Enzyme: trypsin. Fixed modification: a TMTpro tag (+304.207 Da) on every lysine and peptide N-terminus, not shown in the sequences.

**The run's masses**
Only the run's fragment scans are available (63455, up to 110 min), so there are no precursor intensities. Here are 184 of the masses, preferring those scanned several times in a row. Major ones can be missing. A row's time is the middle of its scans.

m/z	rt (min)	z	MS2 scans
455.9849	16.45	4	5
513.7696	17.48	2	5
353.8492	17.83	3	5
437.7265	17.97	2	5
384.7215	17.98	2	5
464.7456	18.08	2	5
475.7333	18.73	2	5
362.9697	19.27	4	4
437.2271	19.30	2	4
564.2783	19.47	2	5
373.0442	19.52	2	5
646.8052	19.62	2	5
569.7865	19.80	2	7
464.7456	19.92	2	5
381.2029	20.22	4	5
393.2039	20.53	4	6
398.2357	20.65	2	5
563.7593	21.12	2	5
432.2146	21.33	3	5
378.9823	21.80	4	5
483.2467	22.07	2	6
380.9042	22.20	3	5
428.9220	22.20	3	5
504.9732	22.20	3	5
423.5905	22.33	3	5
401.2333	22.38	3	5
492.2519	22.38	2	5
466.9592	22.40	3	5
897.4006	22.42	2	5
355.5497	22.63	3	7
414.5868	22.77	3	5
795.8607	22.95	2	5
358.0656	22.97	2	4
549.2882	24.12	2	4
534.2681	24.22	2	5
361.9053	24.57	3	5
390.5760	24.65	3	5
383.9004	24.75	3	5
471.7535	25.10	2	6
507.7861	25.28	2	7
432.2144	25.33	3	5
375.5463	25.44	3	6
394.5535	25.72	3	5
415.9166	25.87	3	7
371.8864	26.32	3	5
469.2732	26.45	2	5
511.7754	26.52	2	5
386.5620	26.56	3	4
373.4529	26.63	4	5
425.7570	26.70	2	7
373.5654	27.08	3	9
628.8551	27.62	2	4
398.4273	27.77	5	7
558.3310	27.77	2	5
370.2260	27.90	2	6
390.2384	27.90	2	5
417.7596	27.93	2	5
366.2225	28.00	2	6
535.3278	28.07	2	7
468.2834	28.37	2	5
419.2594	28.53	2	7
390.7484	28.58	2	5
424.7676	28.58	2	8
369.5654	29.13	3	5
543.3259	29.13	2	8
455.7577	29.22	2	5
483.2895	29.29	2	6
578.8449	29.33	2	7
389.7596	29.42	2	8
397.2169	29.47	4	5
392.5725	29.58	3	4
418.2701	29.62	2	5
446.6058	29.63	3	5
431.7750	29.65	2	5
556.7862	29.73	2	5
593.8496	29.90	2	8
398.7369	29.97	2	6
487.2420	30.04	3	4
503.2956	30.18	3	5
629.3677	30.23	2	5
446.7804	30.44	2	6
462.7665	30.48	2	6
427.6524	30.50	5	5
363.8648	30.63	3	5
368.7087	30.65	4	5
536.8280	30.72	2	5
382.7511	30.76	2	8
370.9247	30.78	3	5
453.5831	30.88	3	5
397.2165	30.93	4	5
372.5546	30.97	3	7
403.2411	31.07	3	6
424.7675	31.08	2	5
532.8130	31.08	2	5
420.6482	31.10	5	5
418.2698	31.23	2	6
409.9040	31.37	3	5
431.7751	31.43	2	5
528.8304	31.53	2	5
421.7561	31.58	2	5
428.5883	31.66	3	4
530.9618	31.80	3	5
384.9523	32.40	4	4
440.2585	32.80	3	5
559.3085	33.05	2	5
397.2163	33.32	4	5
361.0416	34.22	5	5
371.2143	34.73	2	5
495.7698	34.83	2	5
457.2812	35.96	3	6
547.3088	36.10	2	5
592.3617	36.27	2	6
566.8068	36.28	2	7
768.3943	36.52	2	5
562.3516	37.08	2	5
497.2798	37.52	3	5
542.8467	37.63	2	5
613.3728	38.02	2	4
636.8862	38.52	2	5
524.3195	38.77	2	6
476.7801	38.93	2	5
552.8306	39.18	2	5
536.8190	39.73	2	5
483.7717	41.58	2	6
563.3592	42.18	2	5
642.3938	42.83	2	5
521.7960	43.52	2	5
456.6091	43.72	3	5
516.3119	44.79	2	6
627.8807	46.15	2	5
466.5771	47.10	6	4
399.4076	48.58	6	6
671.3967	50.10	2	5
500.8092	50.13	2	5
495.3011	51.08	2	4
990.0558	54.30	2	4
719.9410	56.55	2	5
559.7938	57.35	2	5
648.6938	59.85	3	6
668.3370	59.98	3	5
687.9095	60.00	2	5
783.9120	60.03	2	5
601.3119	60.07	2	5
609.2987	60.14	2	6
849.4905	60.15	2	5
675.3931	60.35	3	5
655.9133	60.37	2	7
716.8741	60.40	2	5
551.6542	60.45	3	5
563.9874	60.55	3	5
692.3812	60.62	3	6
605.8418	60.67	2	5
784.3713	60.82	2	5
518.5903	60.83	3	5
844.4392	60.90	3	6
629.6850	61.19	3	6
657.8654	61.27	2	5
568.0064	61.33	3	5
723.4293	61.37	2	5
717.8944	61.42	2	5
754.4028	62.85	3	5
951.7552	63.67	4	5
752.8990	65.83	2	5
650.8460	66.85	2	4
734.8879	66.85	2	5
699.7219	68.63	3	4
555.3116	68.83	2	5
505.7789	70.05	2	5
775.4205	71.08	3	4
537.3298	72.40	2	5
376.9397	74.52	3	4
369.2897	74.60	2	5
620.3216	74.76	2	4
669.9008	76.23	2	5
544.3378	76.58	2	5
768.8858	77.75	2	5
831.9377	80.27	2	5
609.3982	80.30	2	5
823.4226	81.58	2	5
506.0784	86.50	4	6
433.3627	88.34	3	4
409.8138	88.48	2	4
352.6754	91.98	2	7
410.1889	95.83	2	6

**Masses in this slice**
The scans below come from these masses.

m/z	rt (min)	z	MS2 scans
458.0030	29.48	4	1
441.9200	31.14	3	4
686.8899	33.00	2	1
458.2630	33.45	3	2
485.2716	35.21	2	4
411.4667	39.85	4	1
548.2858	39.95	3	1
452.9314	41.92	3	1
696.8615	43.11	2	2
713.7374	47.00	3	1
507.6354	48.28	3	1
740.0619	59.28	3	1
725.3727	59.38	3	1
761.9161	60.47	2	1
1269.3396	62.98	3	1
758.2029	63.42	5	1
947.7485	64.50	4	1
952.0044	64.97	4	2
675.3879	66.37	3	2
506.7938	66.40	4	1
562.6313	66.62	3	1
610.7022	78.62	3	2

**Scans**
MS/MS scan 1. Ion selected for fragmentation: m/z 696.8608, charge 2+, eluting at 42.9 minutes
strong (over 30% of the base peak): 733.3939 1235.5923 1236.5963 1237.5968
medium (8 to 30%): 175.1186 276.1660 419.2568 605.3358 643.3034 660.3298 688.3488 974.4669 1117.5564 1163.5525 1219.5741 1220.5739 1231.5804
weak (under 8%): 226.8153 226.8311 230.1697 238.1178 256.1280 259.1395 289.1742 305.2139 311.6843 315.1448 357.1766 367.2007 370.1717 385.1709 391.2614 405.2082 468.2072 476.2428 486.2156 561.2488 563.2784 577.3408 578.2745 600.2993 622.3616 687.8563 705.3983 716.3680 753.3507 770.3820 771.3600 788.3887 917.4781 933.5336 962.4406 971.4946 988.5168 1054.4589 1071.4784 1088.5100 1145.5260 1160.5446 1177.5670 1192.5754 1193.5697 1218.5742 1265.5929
Putative peptide: NWQPSAETR [0.99]
Peaks accounted for:
733.3939: b(3)
276.1660: y(2)
660.3298: y(6)
419.2568: b(1)
974.4669: y(8)
605.3358: b(2)
688.3488: precursor-NH3^2+
643.3034: y(6)-NH3
175.1186: y(1)
1117.5564: b(7)
788.3887: y(7)
705.3983: a(3)
385.1709: internal PSAE
577.3408: a(2)
687.8563: precursor-H2O^2+
771.3600: y(7)-NH3
259.1395: y(2)-NH3
988.5168: b(6)
305.2139: tag ion
917.4781: b(5)
716.3680: b(3)-NH3
391.2614: a(1)
476.2428: y(4)
238.1178: internal PSA-H2O
486.2156: internal PSAET
405.2082: y(3)
256.1280: internal PSA
770.3820: y(7)-H2O
563.2784: y(5)
971.4946: b(6)-NH3

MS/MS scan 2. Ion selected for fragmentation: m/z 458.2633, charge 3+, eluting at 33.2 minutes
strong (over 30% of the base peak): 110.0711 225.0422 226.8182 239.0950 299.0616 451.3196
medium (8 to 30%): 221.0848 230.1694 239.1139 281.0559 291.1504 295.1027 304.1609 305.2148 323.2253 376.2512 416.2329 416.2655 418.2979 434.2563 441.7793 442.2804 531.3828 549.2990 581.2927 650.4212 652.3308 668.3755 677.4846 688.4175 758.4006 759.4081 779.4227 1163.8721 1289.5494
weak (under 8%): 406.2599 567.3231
Putative peptide: EM(ox)AAAQK [0.98]
Peaks accounted for:
451.3196: y(1)
305.2148: tag ion
581.2927: b(2)
652.3308: b(3)
434.2563: b(1)
650.4212: y(3)
406.2599: a(1)

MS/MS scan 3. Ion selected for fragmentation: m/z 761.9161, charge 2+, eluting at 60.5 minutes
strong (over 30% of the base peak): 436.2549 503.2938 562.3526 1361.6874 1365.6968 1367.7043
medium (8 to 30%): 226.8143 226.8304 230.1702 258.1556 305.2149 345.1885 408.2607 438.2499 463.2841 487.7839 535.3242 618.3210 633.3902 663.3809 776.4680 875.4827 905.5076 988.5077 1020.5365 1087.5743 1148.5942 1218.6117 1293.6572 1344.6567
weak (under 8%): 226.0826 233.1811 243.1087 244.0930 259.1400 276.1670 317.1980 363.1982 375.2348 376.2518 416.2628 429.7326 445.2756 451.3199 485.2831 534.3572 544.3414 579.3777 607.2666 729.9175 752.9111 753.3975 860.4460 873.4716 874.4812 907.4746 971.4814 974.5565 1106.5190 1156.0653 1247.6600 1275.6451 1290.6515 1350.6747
Putative peptide: MVQLEDQVTR [0.99]
Peaks accounted for:
503.2938: y(4)
436.2549: b(1)
1020.5365: b(6)
663.3809: b(3)
535.3242: b(2)
618.3210: y(5)
1087.5743: y(9)
988.5077: y(8)
258.1556: y(2)-H2O
305.2149: tag ion
776.4680: b(4)
905.5076: b(5)
1148.5942: b(7)
408.2607: a(1)
259.1400: y(2)-NH3
860.4460: y(7)
753.3975: precursor-NH3^2+
752.9111: precursor-H2O^2+
276.1670: y(2)
375.2348: y(3)
1247.6600: b(8)
485.2831: y(4)-H2O
971.4814: y(8)-NH3

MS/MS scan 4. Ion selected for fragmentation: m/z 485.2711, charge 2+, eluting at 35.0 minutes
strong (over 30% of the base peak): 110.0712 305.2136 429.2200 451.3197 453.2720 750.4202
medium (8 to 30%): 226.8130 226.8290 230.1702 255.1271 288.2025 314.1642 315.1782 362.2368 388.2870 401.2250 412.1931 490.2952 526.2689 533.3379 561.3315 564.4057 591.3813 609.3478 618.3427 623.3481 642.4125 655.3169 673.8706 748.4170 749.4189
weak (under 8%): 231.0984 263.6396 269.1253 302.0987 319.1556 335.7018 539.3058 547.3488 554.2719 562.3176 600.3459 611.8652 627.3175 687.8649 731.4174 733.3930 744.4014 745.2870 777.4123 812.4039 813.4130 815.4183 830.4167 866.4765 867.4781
Putative peptide: unknown

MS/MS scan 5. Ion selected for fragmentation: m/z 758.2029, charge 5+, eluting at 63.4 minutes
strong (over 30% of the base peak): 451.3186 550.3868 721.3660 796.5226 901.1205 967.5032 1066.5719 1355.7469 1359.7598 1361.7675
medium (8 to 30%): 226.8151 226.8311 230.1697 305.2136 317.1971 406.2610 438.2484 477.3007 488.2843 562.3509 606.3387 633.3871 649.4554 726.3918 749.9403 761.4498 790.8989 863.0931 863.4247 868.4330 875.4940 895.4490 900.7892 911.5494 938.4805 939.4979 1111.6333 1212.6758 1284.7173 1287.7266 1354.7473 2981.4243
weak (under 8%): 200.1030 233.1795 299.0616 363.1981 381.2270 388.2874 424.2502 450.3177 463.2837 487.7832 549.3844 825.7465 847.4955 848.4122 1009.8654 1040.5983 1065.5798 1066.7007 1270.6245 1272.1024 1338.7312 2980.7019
Putative peptide: ASVAQNVILNETKDDATGNKTDED(-h2o)STR [0.10]; or ASVAQNVILNETKDDATGNKTD(-h2o)EDSTR [0.10]; or ASVAQNVILNETKDDAT(-h2o)GNKTDEDSTR [0.05]; or ASVAQNVILNETKDDATGNKT(-h2o)DEDSTR [0.05]; or something unlisted [0.70]
Peaks accounted for under the best match:
901.1205: y(19)^3+ isotope
562.3509: b(3)
633.3871: b(4)
863.4247: y(18)^3+ isotope
900.7892: y(19)^3+
938.4805: y(20)^3+
305.2136: tag ion
875.4940: b(6)
863.0931: y(18)^3+
761.4498: b(5)
790.8989: y(12)^2+
847.4955: a(6)
363.1981: y(3)
463.2837: b(2)
848.4122: y(13)^2+

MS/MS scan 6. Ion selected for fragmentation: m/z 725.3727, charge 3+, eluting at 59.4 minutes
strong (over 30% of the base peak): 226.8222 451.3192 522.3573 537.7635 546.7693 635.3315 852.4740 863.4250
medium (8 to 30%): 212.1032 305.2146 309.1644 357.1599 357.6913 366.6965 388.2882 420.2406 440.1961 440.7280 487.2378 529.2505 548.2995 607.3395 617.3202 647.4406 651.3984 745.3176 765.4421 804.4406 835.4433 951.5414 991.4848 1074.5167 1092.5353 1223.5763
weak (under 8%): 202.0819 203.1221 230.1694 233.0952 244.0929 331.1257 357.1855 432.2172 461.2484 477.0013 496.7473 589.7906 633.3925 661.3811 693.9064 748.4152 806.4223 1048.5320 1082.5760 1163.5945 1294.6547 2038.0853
Putative peptide: DQSPMQTMVSNEAK [0.99]
Peaks accounted for:
635.3315: b(3)
522.3573: y(2)
451.3192: y(1)
863.4250: b(5)
852.4740: y(5)
991.4848: b(6)
357.1599: internal PMQ
617.3202: b(3)-H2O
420.2406: b(1)
548.2995: b(2)
651.3984: y(3)
835.4433: y(5)-NH3
1092.5353: b(7)
1074.5167: b(7)-H2O
765.4421: y(4)
305.2146: tag ion
1223.5763: b(8)
951.5414: y(6)
607.3395: a(3)
633.3925: y(3)-H2O
1082.5760: y(7)
202.0819: internal SN
748.4152: y(4)-NH3
331.1257: internal SNE
233.0952: internal TM
1294.6547: y(9)-NH3
244.0929: internal NE

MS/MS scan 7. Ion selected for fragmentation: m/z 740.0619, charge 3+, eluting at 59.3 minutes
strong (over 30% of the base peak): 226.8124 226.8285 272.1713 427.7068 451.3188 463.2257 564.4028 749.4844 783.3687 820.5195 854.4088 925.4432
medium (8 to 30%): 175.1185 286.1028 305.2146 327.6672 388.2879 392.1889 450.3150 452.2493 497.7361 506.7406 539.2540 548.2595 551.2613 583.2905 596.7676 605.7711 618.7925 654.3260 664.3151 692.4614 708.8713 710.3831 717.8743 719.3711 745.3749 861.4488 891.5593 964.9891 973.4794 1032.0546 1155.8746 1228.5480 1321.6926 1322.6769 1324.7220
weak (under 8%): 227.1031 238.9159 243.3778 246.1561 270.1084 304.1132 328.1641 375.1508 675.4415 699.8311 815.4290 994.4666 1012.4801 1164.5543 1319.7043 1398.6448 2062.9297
Putative peptide: M(ox)MAEAASTDVAAGQIK [0.98]
Peaks accounted for:
451.3188: y(1)
925.4432: b(6)
749.4844: y(4)
564.4028: y(2)
783.3687: b(4)
854.4088: b(5)
820.5195: y(5)
1228.5480: b(9)
891.5593: y(6)
654.3260: b(3)
861.4488: b(6)-CH4SO
583.2905: b(2)
452.2493: b(1)
286.1028: internal STD-H2O
305.2146: tag ion
719.3711: b(4)-CH4SO
692.4614: y(3)
375.1508: internal ASTD
1012.4801: b(7)
1164.5543: b(9)-CH4SO
994.4666: b(7)-H2O
1398.6448: b(11)
304.1132: internal STD
675.4415: y(3)-NH3

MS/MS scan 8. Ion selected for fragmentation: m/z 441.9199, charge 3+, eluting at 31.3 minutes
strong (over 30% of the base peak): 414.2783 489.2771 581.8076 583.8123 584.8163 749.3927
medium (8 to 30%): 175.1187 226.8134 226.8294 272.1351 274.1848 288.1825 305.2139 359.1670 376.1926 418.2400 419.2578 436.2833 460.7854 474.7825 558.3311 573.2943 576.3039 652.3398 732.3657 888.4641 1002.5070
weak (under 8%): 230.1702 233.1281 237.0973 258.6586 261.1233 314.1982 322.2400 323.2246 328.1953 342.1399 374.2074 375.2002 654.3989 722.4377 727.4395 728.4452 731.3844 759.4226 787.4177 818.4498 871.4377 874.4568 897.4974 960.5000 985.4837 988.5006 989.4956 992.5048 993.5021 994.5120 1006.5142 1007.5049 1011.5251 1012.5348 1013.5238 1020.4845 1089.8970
Putative peptide: NRPYLSNR [0.95]
Peaks accounted for:
749.3927: y(6)
489.2771: y(4)
175.1187: y(1)
558.3311: b(2)-NH3
376.1926: y(3)
652.3398: y(5)
305.2139: tag ion
288.1825: b(2)^2+
732.3657: y(6)-NH3
419.2578: b(1)
474.7825: b(5)^2+
418.2400: b(4)^2+
888.4641: y(7)-NH3
272.1351: y(2)-NH3
359.1670: y(3)-NH3
328.1953: b(3)-NH3^2+
818.4498: b(4)-NH3
374.2074: internal PYL
731.3844: y(6)-H2O
375.2002: y(6)^2+
654.3989: b(3)-H2O

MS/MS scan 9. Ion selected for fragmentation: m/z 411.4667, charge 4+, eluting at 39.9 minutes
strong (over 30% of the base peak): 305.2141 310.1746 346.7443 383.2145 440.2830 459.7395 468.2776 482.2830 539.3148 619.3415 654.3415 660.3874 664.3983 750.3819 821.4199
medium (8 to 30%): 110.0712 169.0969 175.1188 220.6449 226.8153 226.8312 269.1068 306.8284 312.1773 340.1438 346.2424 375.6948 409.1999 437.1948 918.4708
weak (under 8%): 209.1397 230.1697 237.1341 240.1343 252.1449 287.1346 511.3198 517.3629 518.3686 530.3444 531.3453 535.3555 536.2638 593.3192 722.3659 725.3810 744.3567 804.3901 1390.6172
Putative peptide: YADAPAMHVAHR [0.99]
Peaks accounted for:
468.2776: b(1)
654.3415: b(3)
619.3415: y(5)
459.7395: y(8)^2+
482.2830: y(4)
383.2145: y(3)
310.1746: y(5)^2+
539.3148: b(2)
750.3819: y(6)
821.4199: y(7)
305.2141: tag ion
440.2830: a(1)
175.1188: y(1)
169.0969: internal AP
375.6948: y(6)^2+
110.0712: Imm-H
437.1948: internal PAMH
312.1773: y(2)
306.8284: y(8)^3+
340.1438: internal AMH
269.1068: internal MH
918.4708: y(8)
209.1397: internal HV-CO
536.2638: internal PAMHV
237.1341: internal HV
240.1343: internal APA
725.3810: b(4)
511.3198: a(2)
804.3901: y(7)-NH3

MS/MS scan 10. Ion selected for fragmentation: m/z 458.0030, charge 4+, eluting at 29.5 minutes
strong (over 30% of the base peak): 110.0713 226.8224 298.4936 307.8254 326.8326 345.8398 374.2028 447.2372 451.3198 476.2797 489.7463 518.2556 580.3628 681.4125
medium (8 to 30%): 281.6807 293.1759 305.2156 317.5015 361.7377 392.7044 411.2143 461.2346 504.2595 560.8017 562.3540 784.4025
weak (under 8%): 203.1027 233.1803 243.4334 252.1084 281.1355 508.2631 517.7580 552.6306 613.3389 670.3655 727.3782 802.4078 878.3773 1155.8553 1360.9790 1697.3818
Putative peptide: GGGHGGGHGGLTEK [0.99]
Peaks accounted for:
345.8398: b(10)^3+
518.2556: b(10)^2+
451.3198: y(1)
326.8326: b(9)^3+
580.3628: y(2)
307.8254: b(8)^3+
476.2797: b(3)
681.4125: y(3)
489.7463: b(9)^2+
110.0713: Imm-H
461.2346: b(8)^2+
392.7044: b(7)^2+
305.2156: tag ion
281.6807: y(2)-H2O^2+
784.4025: b(7)
562.3540: y(2)-H2O
727.3782: b(6)
252.1084: internal GGH
613.3389: b(4)
670.3655: b(5)

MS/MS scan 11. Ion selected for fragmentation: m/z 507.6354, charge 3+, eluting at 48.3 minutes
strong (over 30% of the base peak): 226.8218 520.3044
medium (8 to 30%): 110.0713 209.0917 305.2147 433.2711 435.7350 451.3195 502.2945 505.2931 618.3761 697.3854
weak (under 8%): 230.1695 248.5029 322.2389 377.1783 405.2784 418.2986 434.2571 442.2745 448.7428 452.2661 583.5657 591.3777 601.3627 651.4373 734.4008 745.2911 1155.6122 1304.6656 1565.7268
Putative peptide: EALHDSLK [0.98]
Peaks accounted for:
618.3761: b(3)
451.3195: y(1)
110.0713: Imm-H
435.7350: b(5)^2+
505.2931: b(2)
305.2147: tag ion
434.2571: b(1)
651.4373: y(3)
452.2661: y(5)^2+

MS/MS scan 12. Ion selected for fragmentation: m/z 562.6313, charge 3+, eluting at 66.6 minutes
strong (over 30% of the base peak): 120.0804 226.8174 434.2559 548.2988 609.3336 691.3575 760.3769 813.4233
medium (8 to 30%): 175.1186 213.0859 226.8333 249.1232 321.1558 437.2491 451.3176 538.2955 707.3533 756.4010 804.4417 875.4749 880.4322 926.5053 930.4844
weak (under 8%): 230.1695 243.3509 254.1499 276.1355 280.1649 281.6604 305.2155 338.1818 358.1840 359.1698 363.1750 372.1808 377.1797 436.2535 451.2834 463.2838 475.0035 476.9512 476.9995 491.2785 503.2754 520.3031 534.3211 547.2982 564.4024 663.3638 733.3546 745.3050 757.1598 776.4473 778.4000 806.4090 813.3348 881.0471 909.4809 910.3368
Putative peptide: ENPDIGFATVYR [0.99]
Peaks accounted for:
548.2988: b(2)
760.3769: b(4)
813.4233: y(7)
120.0804: Imm-F
609.3336: y(5)
434.2559: b(1)
756.4010: y(6)
538.2955: y(4)
926.5053: y(8)
213.0859: internal PD
930.4844: b(6)
321.1558: y(2)-NH3
175.1186: y(1)
437.2491: y(3)
520.3031: a(2)
338.1818: y(2)
276.1355: internal GFA
305.2155: tag ion
909.4809: y(8)-NH3
377.1797: internal GFAT

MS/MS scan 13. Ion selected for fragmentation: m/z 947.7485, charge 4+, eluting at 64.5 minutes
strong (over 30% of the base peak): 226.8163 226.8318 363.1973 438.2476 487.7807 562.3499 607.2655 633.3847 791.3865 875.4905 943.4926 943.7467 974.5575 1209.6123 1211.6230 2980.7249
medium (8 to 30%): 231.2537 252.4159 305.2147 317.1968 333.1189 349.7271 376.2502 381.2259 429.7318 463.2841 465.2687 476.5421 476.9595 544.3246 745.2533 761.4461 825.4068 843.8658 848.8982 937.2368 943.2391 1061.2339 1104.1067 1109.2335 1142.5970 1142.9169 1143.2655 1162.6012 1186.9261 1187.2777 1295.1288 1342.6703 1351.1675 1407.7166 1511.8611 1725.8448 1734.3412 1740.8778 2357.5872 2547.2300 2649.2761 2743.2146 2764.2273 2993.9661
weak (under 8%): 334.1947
Putative peptide: ASVAQNVILNETKDDATGN(-nh3)KTDEDSTR [0.65]; or something unlisted [0.35]
Peaks accounted for:
791.3865: y(12)^2+
363.1973: y(3)
943.7467: precursor-NH3^4+ isotope
633.3847: b(4)
875.4905: b(6)
943.4926: precursor-NH3^4+
607.2655: y(5)
562.3499: b(3)
974.5575: b(7)
1351.1675: y(19)^2+
761.4461: b(5)
848.8982: y(13)^2+
1407.7166: y(20)^2+
1061.2339: b(22)^3+
1104.1067: b(15)^2+
943.2391: precursor-H2O^4+
376.2502: b(1)
1142.5970: b(24)^3+
1109.2335: y(25)^3+
463.2841: b(2)
305.2147: tag ion
825.4068: y(17)^3+

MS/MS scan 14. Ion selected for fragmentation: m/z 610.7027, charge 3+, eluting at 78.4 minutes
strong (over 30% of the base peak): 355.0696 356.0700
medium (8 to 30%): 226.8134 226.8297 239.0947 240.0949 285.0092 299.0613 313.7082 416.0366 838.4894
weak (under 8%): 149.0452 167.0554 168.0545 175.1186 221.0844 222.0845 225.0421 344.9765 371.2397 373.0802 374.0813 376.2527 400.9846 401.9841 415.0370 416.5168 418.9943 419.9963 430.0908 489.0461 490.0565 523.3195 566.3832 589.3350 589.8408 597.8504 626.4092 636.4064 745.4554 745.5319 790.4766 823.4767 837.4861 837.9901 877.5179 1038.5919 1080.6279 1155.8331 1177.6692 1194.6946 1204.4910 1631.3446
Putative peptide: AFLPGSLVDVRPVR [0.90]
Peaks accounted for:
313.7082: y(5)^2+
636.4064: b(3)
523.3195: b(2)
626.4092: y(5)
597.8504: y(11)^2+
371.2397: y(3)
1194.6946: y(11)
1177.6692: y(11)-NH3
376.2527: b(1)
175.1186: y(1)
877.5179: b(6)
589.8408: y(11)-NH3^2+ isotope
790.4766: b(5)
823.4767: y(7)-NH3
589.3350: y(11)-NH3^2+

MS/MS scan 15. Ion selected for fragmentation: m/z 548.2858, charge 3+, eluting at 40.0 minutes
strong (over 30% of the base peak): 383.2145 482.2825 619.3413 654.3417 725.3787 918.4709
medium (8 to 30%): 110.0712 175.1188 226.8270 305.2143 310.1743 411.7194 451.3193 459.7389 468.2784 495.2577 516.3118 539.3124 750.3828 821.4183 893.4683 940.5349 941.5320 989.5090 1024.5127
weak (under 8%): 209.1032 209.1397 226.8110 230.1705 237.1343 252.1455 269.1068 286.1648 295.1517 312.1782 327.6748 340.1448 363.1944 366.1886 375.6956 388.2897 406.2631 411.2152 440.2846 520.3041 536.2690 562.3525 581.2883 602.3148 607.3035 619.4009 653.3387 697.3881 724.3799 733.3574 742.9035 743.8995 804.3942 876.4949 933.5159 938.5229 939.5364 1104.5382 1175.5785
Same neutral mass as scan 9, at another charge and at about the same time. Recurring here: that scan's y(4), y(5), y(5)^2+, y(6), y(6)^2+, y(7), y(8) and y(8)^2+.
Putative peptide: YADAPAMHVAHR [0.99]
Peaks accounted for:
654.3417: b(3)
725.3787: b(4)
482.2825: y(4)
619.3413: y(5)
383.2145: y(3)
918.4709: y(8)
750.3828: y(6)
821.4183: y(7)
893.4683: b(6)
110.0712: Imm-H
175.1188: y(1)
310.1743: y(5)^2+
459.7389: y(8)^2+
468.2784: b(1)
1024.5127: b(7)
495.2577: y(9)^2+
539.3124: b(2)
989.5090: y(9)
305.2143: tag ion
1175.5785: y(11)
375.6956: y(6)^2+
581.2883: b(8)^2+
295.1517: y(2)-NH3
312.1782: y(2)
411.2152: y(7)^2+
237.1343: internal HV
366.1886: y(3)-NH3
1104.5382: y(10)
269.1068: internal MH
697.3881: a(4)
804.3942: y(7)-NH3
607.3035: internal PAMHVA
440.2846: a(1)
602.3148: y(5)-NH3
733.3574: y(6)-NH3
340.1448: internal AMH
209.1032: internal AH
209.1397: internal HV-CO

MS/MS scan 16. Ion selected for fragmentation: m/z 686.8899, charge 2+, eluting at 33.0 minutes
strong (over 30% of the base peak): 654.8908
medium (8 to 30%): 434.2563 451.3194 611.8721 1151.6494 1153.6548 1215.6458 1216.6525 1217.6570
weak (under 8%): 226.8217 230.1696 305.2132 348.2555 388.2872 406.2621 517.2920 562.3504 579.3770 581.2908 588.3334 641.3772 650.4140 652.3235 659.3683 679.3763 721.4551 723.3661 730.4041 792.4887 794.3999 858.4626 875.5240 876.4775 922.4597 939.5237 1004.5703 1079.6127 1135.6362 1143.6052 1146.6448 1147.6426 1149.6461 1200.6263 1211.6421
The same neutral mass as scan 2, in a different charge state and at about the same time. Recurring here: that scan's b(1), b(2), b(3), y(1) and y(3).
Putative peptide: EM(ox)AAAQK [0.99]
Peaks accounted for:
654.8908: precursor-CH4SO^2+
434.2563: b(1)
451.3194: y(1)
650.4140: y(3)
579.3770: y(2)
875.5240: y(6)-CH4SO
721.4551: y(4)
659.3683: b(4)-CH4SO
730.4041: b(5)-CH4SO
792.4887: y(5)
858.4626: b(6)-CH4SO
406.2621: a(1)
723.3661: b(4)
305.2132: tag ion
922.4597: b(6)
794.3999: b(5)
652.3235: b(3)
588.3334: b(3)-CH4SO
517.2920: b(2)-CH4SO
581.2908: b(2)
939.5237: y(6)
562.3504: y(2)-NH3

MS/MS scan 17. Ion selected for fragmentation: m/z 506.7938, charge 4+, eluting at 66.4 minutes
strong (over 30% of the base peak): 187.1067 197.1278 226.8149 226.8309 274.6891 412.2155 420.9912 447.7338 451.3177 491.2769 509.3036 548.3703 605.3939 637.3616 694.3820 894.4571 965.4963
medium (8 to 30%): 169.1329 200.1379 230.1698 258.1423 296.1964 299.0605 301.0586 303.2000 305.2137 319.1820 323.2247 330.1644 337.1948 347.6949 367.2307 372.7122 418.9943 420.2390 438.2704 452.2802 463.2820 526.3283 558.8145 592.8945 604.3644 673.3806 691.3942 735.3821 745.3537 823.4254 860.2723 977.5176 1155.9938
Putative peptide: GEISATNIESIGPK [0.99]
Peaks accounted for:
451.3177: y(1)
491.2769: b(2)
605.3939: y(3)
274.6891: y(2)^2+
548.3703: y(2)
305.2137: tag ion
691.3942: b(4)
604.3644: b(3)
463.2820: a(2)
303.2000: y(3)^2+
673.3806: b(4)-H2O
977.5176: b(7)
258.1423: internal SIG
330.1644: internal EIS

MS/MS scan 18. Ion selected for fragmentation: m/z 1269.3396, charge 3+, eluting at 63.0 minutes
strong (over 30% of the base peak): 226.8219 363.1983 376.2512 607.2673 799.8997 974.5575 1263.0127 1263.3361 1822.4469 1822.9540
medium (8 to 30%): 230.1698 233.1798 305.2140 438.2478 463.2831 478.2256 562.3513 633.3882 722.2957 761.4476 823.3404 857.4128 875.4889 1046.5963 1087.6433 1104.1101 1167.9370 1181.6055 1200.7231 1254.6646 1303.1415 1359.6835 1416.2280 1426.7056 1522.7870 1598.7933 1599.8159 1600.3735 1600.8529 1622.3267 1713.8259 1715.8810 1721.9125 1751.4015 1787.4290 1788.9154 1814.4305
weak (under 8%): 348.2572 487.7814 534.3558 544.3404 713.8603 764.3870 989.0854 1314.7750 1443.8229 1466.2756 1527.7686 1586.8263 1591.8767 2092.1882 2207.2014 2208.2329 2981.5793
Putative peptide: ASVAQNVILNETKDDATGNKTDEDSTR with an M+1 precursor [0.99]
Peaks accounted for:
1263.3361: precursor-NH3^3+
363.1983: y(3)
607.2673: y(5)
799.8997: y(12)^2+
1263.0127: precursor-H2O^3+
974.5575: b(7)
376.2512: b(1)
562.3513: b(3)
857.4128: y(13)^2+
1598.7933: y(12)
1104.1101: b(15)^2+
1087.6433: b(8)
633.3882: b(4)
875.4889: b(6)
463.2831: b(2)
1713.8259: y(13)
761.4476: b(5)
1181.6055: y(16)^2+
1200.7231: b(9)
1359.6835: y(19)^2+
1046.5963: b(14)^2+
478.2256: y(4)
1721.9125: b(24)^2+
305.2140: tag ion
823.3404: y(7)
1303.1415: y(18)^2+
1416.2280: y(20)^2+
1426.7056: y(10)
1622.3267: y(24)^2+
1522.7870: y(22)^2+
722.2957: y(6)
989.0854: b(13)^2+
2207.2014: b(15)
534.3558: a(3)
713.8603: y(10)^2+
544.3404: b(3)-H2O
2092.1882: b(14)
1443.8229: b(11)
1527.7686: y(11)
1586.8263: y(23)^2+
348.2572: a(1)
764.3870: y(11)^2+
1314.7750: b(10)

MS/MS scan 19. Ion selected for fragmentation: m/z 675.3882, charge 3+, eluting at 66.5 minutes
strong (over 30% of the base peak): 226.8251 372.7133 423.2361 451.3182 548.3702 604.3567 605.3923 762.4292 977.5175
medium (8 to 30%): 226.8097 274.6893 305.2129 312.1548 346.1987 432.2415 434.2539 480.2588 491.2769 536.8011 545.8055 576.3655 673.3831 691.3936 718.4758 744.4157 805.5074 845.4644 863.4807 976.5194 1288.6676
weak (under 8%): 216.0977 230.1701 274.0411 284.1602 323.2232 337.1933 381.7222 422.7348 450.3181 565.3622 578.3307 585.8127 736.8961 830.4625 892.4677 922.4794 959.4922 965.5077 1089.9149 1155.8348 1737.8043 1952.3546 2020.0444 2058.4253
Same neutral mass as scan 17, in a different charge state and at about the same time. The peaks in common include scan 17's b(2), b(3), b(4), b(7), y(1), y(2), y(2)^2+ and y(3).
Putative peptide: GEISATNIESIGPK [0.99]
Peaks accounted for:
605.3923: y(3)
548.3702: y(2)
451.3182: y(1)
977.5175: b(7)
604.3567: b(3)
762.4292: b(5)
863.4807: b(6)
691.3936: b(4)
491.2769: b(2)
845.4644: b(6)-H2O
718.4758: y(4)
305.2129: tag ion
673.3831: b(4)-H2O
576.3655: a(3)
274.6893: y(2)^2+
1288.6676: b(10)-H2O
805.5074: y(5)
744.4157: b(5)-H2O
216.0977: internal TN

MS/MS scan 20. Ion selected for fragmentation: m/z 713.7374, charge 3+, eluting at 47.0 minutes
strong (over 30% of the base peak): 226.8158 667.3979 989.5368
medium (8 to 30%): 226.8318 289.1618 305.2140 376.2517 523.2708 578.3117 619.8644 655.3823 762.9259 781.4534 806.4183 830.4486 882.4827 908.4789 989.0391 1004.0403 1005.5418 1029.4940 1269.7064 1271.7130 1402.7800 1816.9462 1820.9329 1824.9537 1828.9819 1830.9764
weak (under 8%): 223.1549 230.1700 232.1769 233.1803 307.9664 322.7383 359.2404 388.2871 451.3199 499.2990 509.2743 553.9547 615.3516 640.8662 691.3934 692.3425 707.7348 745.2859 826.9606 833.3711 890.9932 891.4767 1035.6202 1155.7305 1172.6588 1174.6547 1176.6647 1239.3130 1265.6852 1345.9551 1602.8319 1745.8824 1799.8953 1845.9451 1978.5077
Putative peptide: ASDLDKASQQQLAR [0.99]
Peaks accounted for:
667.3979: y(9)^2+
781.4534: y(11)^2+
578.3117: b(3)
806.4183: b(5)
376.2517: b(1)
882.4827: y(13)^2+
830.4486: y(7)
305.2140: tag ion
655.3823: b(7)^2+
762.9259: b(9)^2+
619.8644: b(6)^2+
707.7348: precursor-H2O^3+
826.9606: b(10)^2+
890.9932: b(11)^2+
691.3934: b(4)
615.3516: y(5)
359.2404: y(3)

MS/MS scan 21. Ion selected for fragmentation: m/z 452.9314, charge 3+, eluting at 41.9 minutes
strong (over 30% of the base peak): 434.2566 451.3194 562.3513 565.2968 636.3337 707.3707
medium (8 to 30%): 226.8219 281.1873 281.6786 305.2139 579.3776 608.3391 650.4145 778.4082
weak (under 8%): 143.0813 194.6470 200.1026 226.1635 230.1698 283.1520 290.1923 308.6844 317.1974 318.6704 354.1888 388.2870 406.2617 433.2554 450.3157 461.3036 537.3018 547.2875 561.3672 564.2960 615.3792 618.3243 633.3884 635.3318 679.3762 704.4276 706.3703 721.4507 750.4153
Relative to scan 16, the neutral mass is about 15.99 Da lighter. Shared peaks include scan 16's b(1), y(1), y(2), y(3) and y(4). Shifted by that mass: that scan's b(2) to 565.2968, b(3) to 636.3337, b(4) to 707.3707, b(5) to 778.4082.
Putative peptide: EMAAAQK [0.99]
Peaks accounted for:
636.3337: b(3)
451.3194: y(1)
565.2968: b(2)
707.3707: b(4)
434.2566: b(1)
562.3513: y(2)-NH3
579.3776: y(2)
281.6786: y(2)-NH3^2+
305.2139: tag ion
608.3391: a(3)
650.4145: y(3)
778.4082: b(5)
537.3018: a(2)
679.3762: a(4)
200.1026: internal AQ
633.3884: y(3)-NH3
561.3672: y(2)-H2O
226.1635: y(1)^2+
143.0813: internal AA
406.2617: a(1)
721.4507: y(4)
290.1923: y(2)^2+
317.1974: y(3)-NH3^2+
618.3243: b(3)-H2O
750.4153: a(5)
704.4276: y(4)-NH3
547.2875: b(2)-H2O

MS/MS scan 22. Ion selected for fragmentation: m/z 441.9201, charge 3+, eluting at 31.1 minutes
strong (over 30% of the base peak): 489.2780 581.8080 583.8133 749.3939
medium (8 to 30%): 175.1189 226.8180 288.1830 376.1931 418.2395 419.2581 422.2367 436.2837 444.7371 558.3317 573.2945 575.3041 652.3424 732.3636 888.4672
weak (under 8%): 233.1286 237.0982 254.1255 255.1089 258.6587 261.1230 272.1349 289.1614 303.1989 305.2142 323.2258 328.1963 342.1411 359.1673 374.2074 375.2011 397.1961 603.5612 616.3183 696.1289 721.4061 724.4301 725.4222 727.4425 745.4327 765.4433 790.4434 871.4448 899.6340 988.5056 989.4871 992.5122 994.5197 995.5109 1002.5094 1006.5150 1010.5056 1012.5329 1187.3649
Same precursor as scan 8 and at about the same time. Shared peaks include that scan's b(2)^2+, b(4)^2+, y(1), y(3), y(4), y(5), y(6) and y(6)^2+.
Putative peptide: NRPYLSNR [0.99]
Peaks accounted for:
749.3939: y(6)
489.2780: y(4)
175.1189: y(1)
652.3424: y(5)
558.3317: b(2)-NH3
376.1931: y(3)
288.1830: b(2)^2+
418.2395: b(4)^2+
732.3636: y(6)-NH3
444.7371: y(7)-NH3^2+
419.2581: b(1)
888.4672: y(7)-NH3
375.2011: y(6)^2+
233.1286: internal PY-CO
261.1230: internal PY
305.2142: tag ion
328.1963: b(3)-NH3^2+
272.1349: y(2)-NH3
359.1673: y(3)-NH3
374.2074: internal PYL
289.1614: y(2)

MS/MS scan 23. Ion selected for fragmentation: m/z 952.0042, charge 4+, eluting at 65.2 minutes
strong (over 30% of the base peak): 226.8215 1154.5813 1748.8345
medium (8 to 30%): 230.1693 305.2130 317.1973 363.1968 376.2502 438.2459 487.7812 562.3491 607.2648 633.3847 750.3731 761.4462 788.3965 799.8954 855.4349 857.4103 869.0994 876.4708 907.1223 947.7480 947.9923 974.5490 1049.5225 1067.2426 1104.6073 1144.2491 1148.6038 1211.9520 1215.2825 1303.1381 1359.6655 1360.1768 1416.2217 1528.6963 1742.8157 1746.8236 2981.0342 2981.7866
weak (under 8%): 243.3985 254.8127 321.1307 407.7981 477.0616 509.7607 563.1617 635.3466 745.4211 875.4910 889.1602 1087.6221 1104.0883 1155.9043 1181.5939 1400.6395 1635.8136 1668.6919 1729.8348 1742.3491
Putative peptide: ASVAQNVILNETKDDATGNKTDEDSTR [0.99]
Peaks accounted for:
947.9923: precursor-NH3^4+ isotope
799.8954: y(12)^2+
607.2648: y(5)
947.7480: precursor-NH3^4+
1360.1768: y(19)^2+ isotope
857.4103: y(13)^2+
633.3847: b(4)
376.2502: b(1)
562.3491: b(3)
363.1968: y(3)
1303.1381: y(18)^2+
1416.2217: y(20)^2+
974.5490: b(7)
305.2130: tag ion
1359.6655: y(19)^2+
761.4462: b(5)
869.0994: y(18)^3+
1181.5939: y(16)^2+
875.4910: b(6)
Likely also present: AQMDGLEGYPVYTR [z=2] - b(3) 635.3466, b(4) 750.3731, y(7) 855.4349, b(7) 1049.5225, y(10) 1154.5813, y(12) 1400.6395, y(13) 1528.6963, b(13) 1729.8348

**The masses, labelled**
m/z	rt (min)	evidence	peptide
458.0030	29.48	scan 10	GGGHGGGHGGLTEK
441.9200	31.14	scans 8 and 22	NRPYLSNR
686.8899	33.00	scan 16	EM(ox)AAAQK
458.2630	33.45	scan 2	EM(ox)AAAQK
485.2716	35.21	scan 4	unknown
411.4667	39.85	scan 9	YADAPAMHVAHR
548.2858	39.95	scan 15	YADAPAMHVAHR
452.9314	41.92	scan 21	EMAAAQK
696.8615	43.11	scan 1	NWQPSAETR
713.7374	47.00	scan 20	ASDLDKASQQQLAR
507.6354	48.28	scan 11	EALHDSLK
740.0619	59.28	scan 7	M(ox)MAEAASTDVAAGQIK
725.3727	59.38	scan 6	DQSPMQTMVSNEAK
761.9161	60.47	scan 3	MVQLEDQVTR
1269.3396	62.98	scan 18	ASVAQNVILNETKDDATGNKTDEDSTR with an M+1 precursor
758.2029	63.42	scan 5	ASVAQNVILNETKDDATGNKTDED(-h2o)STR (only a guess)
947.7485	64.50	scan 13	ASVAQNVILNETKDDATGN(-nh3)KTDEDSTR (uncertain)
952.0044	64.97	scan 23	ASVAQNVILNETKDDATGNKTDEDSTR
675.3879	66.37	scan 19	GEISATNIESIGPK
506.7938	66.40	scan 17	GEISATNIESIGPK
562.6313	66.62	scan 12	ENPDIGFATVYR
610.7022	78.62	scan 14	AFLPGSLVDVRPVR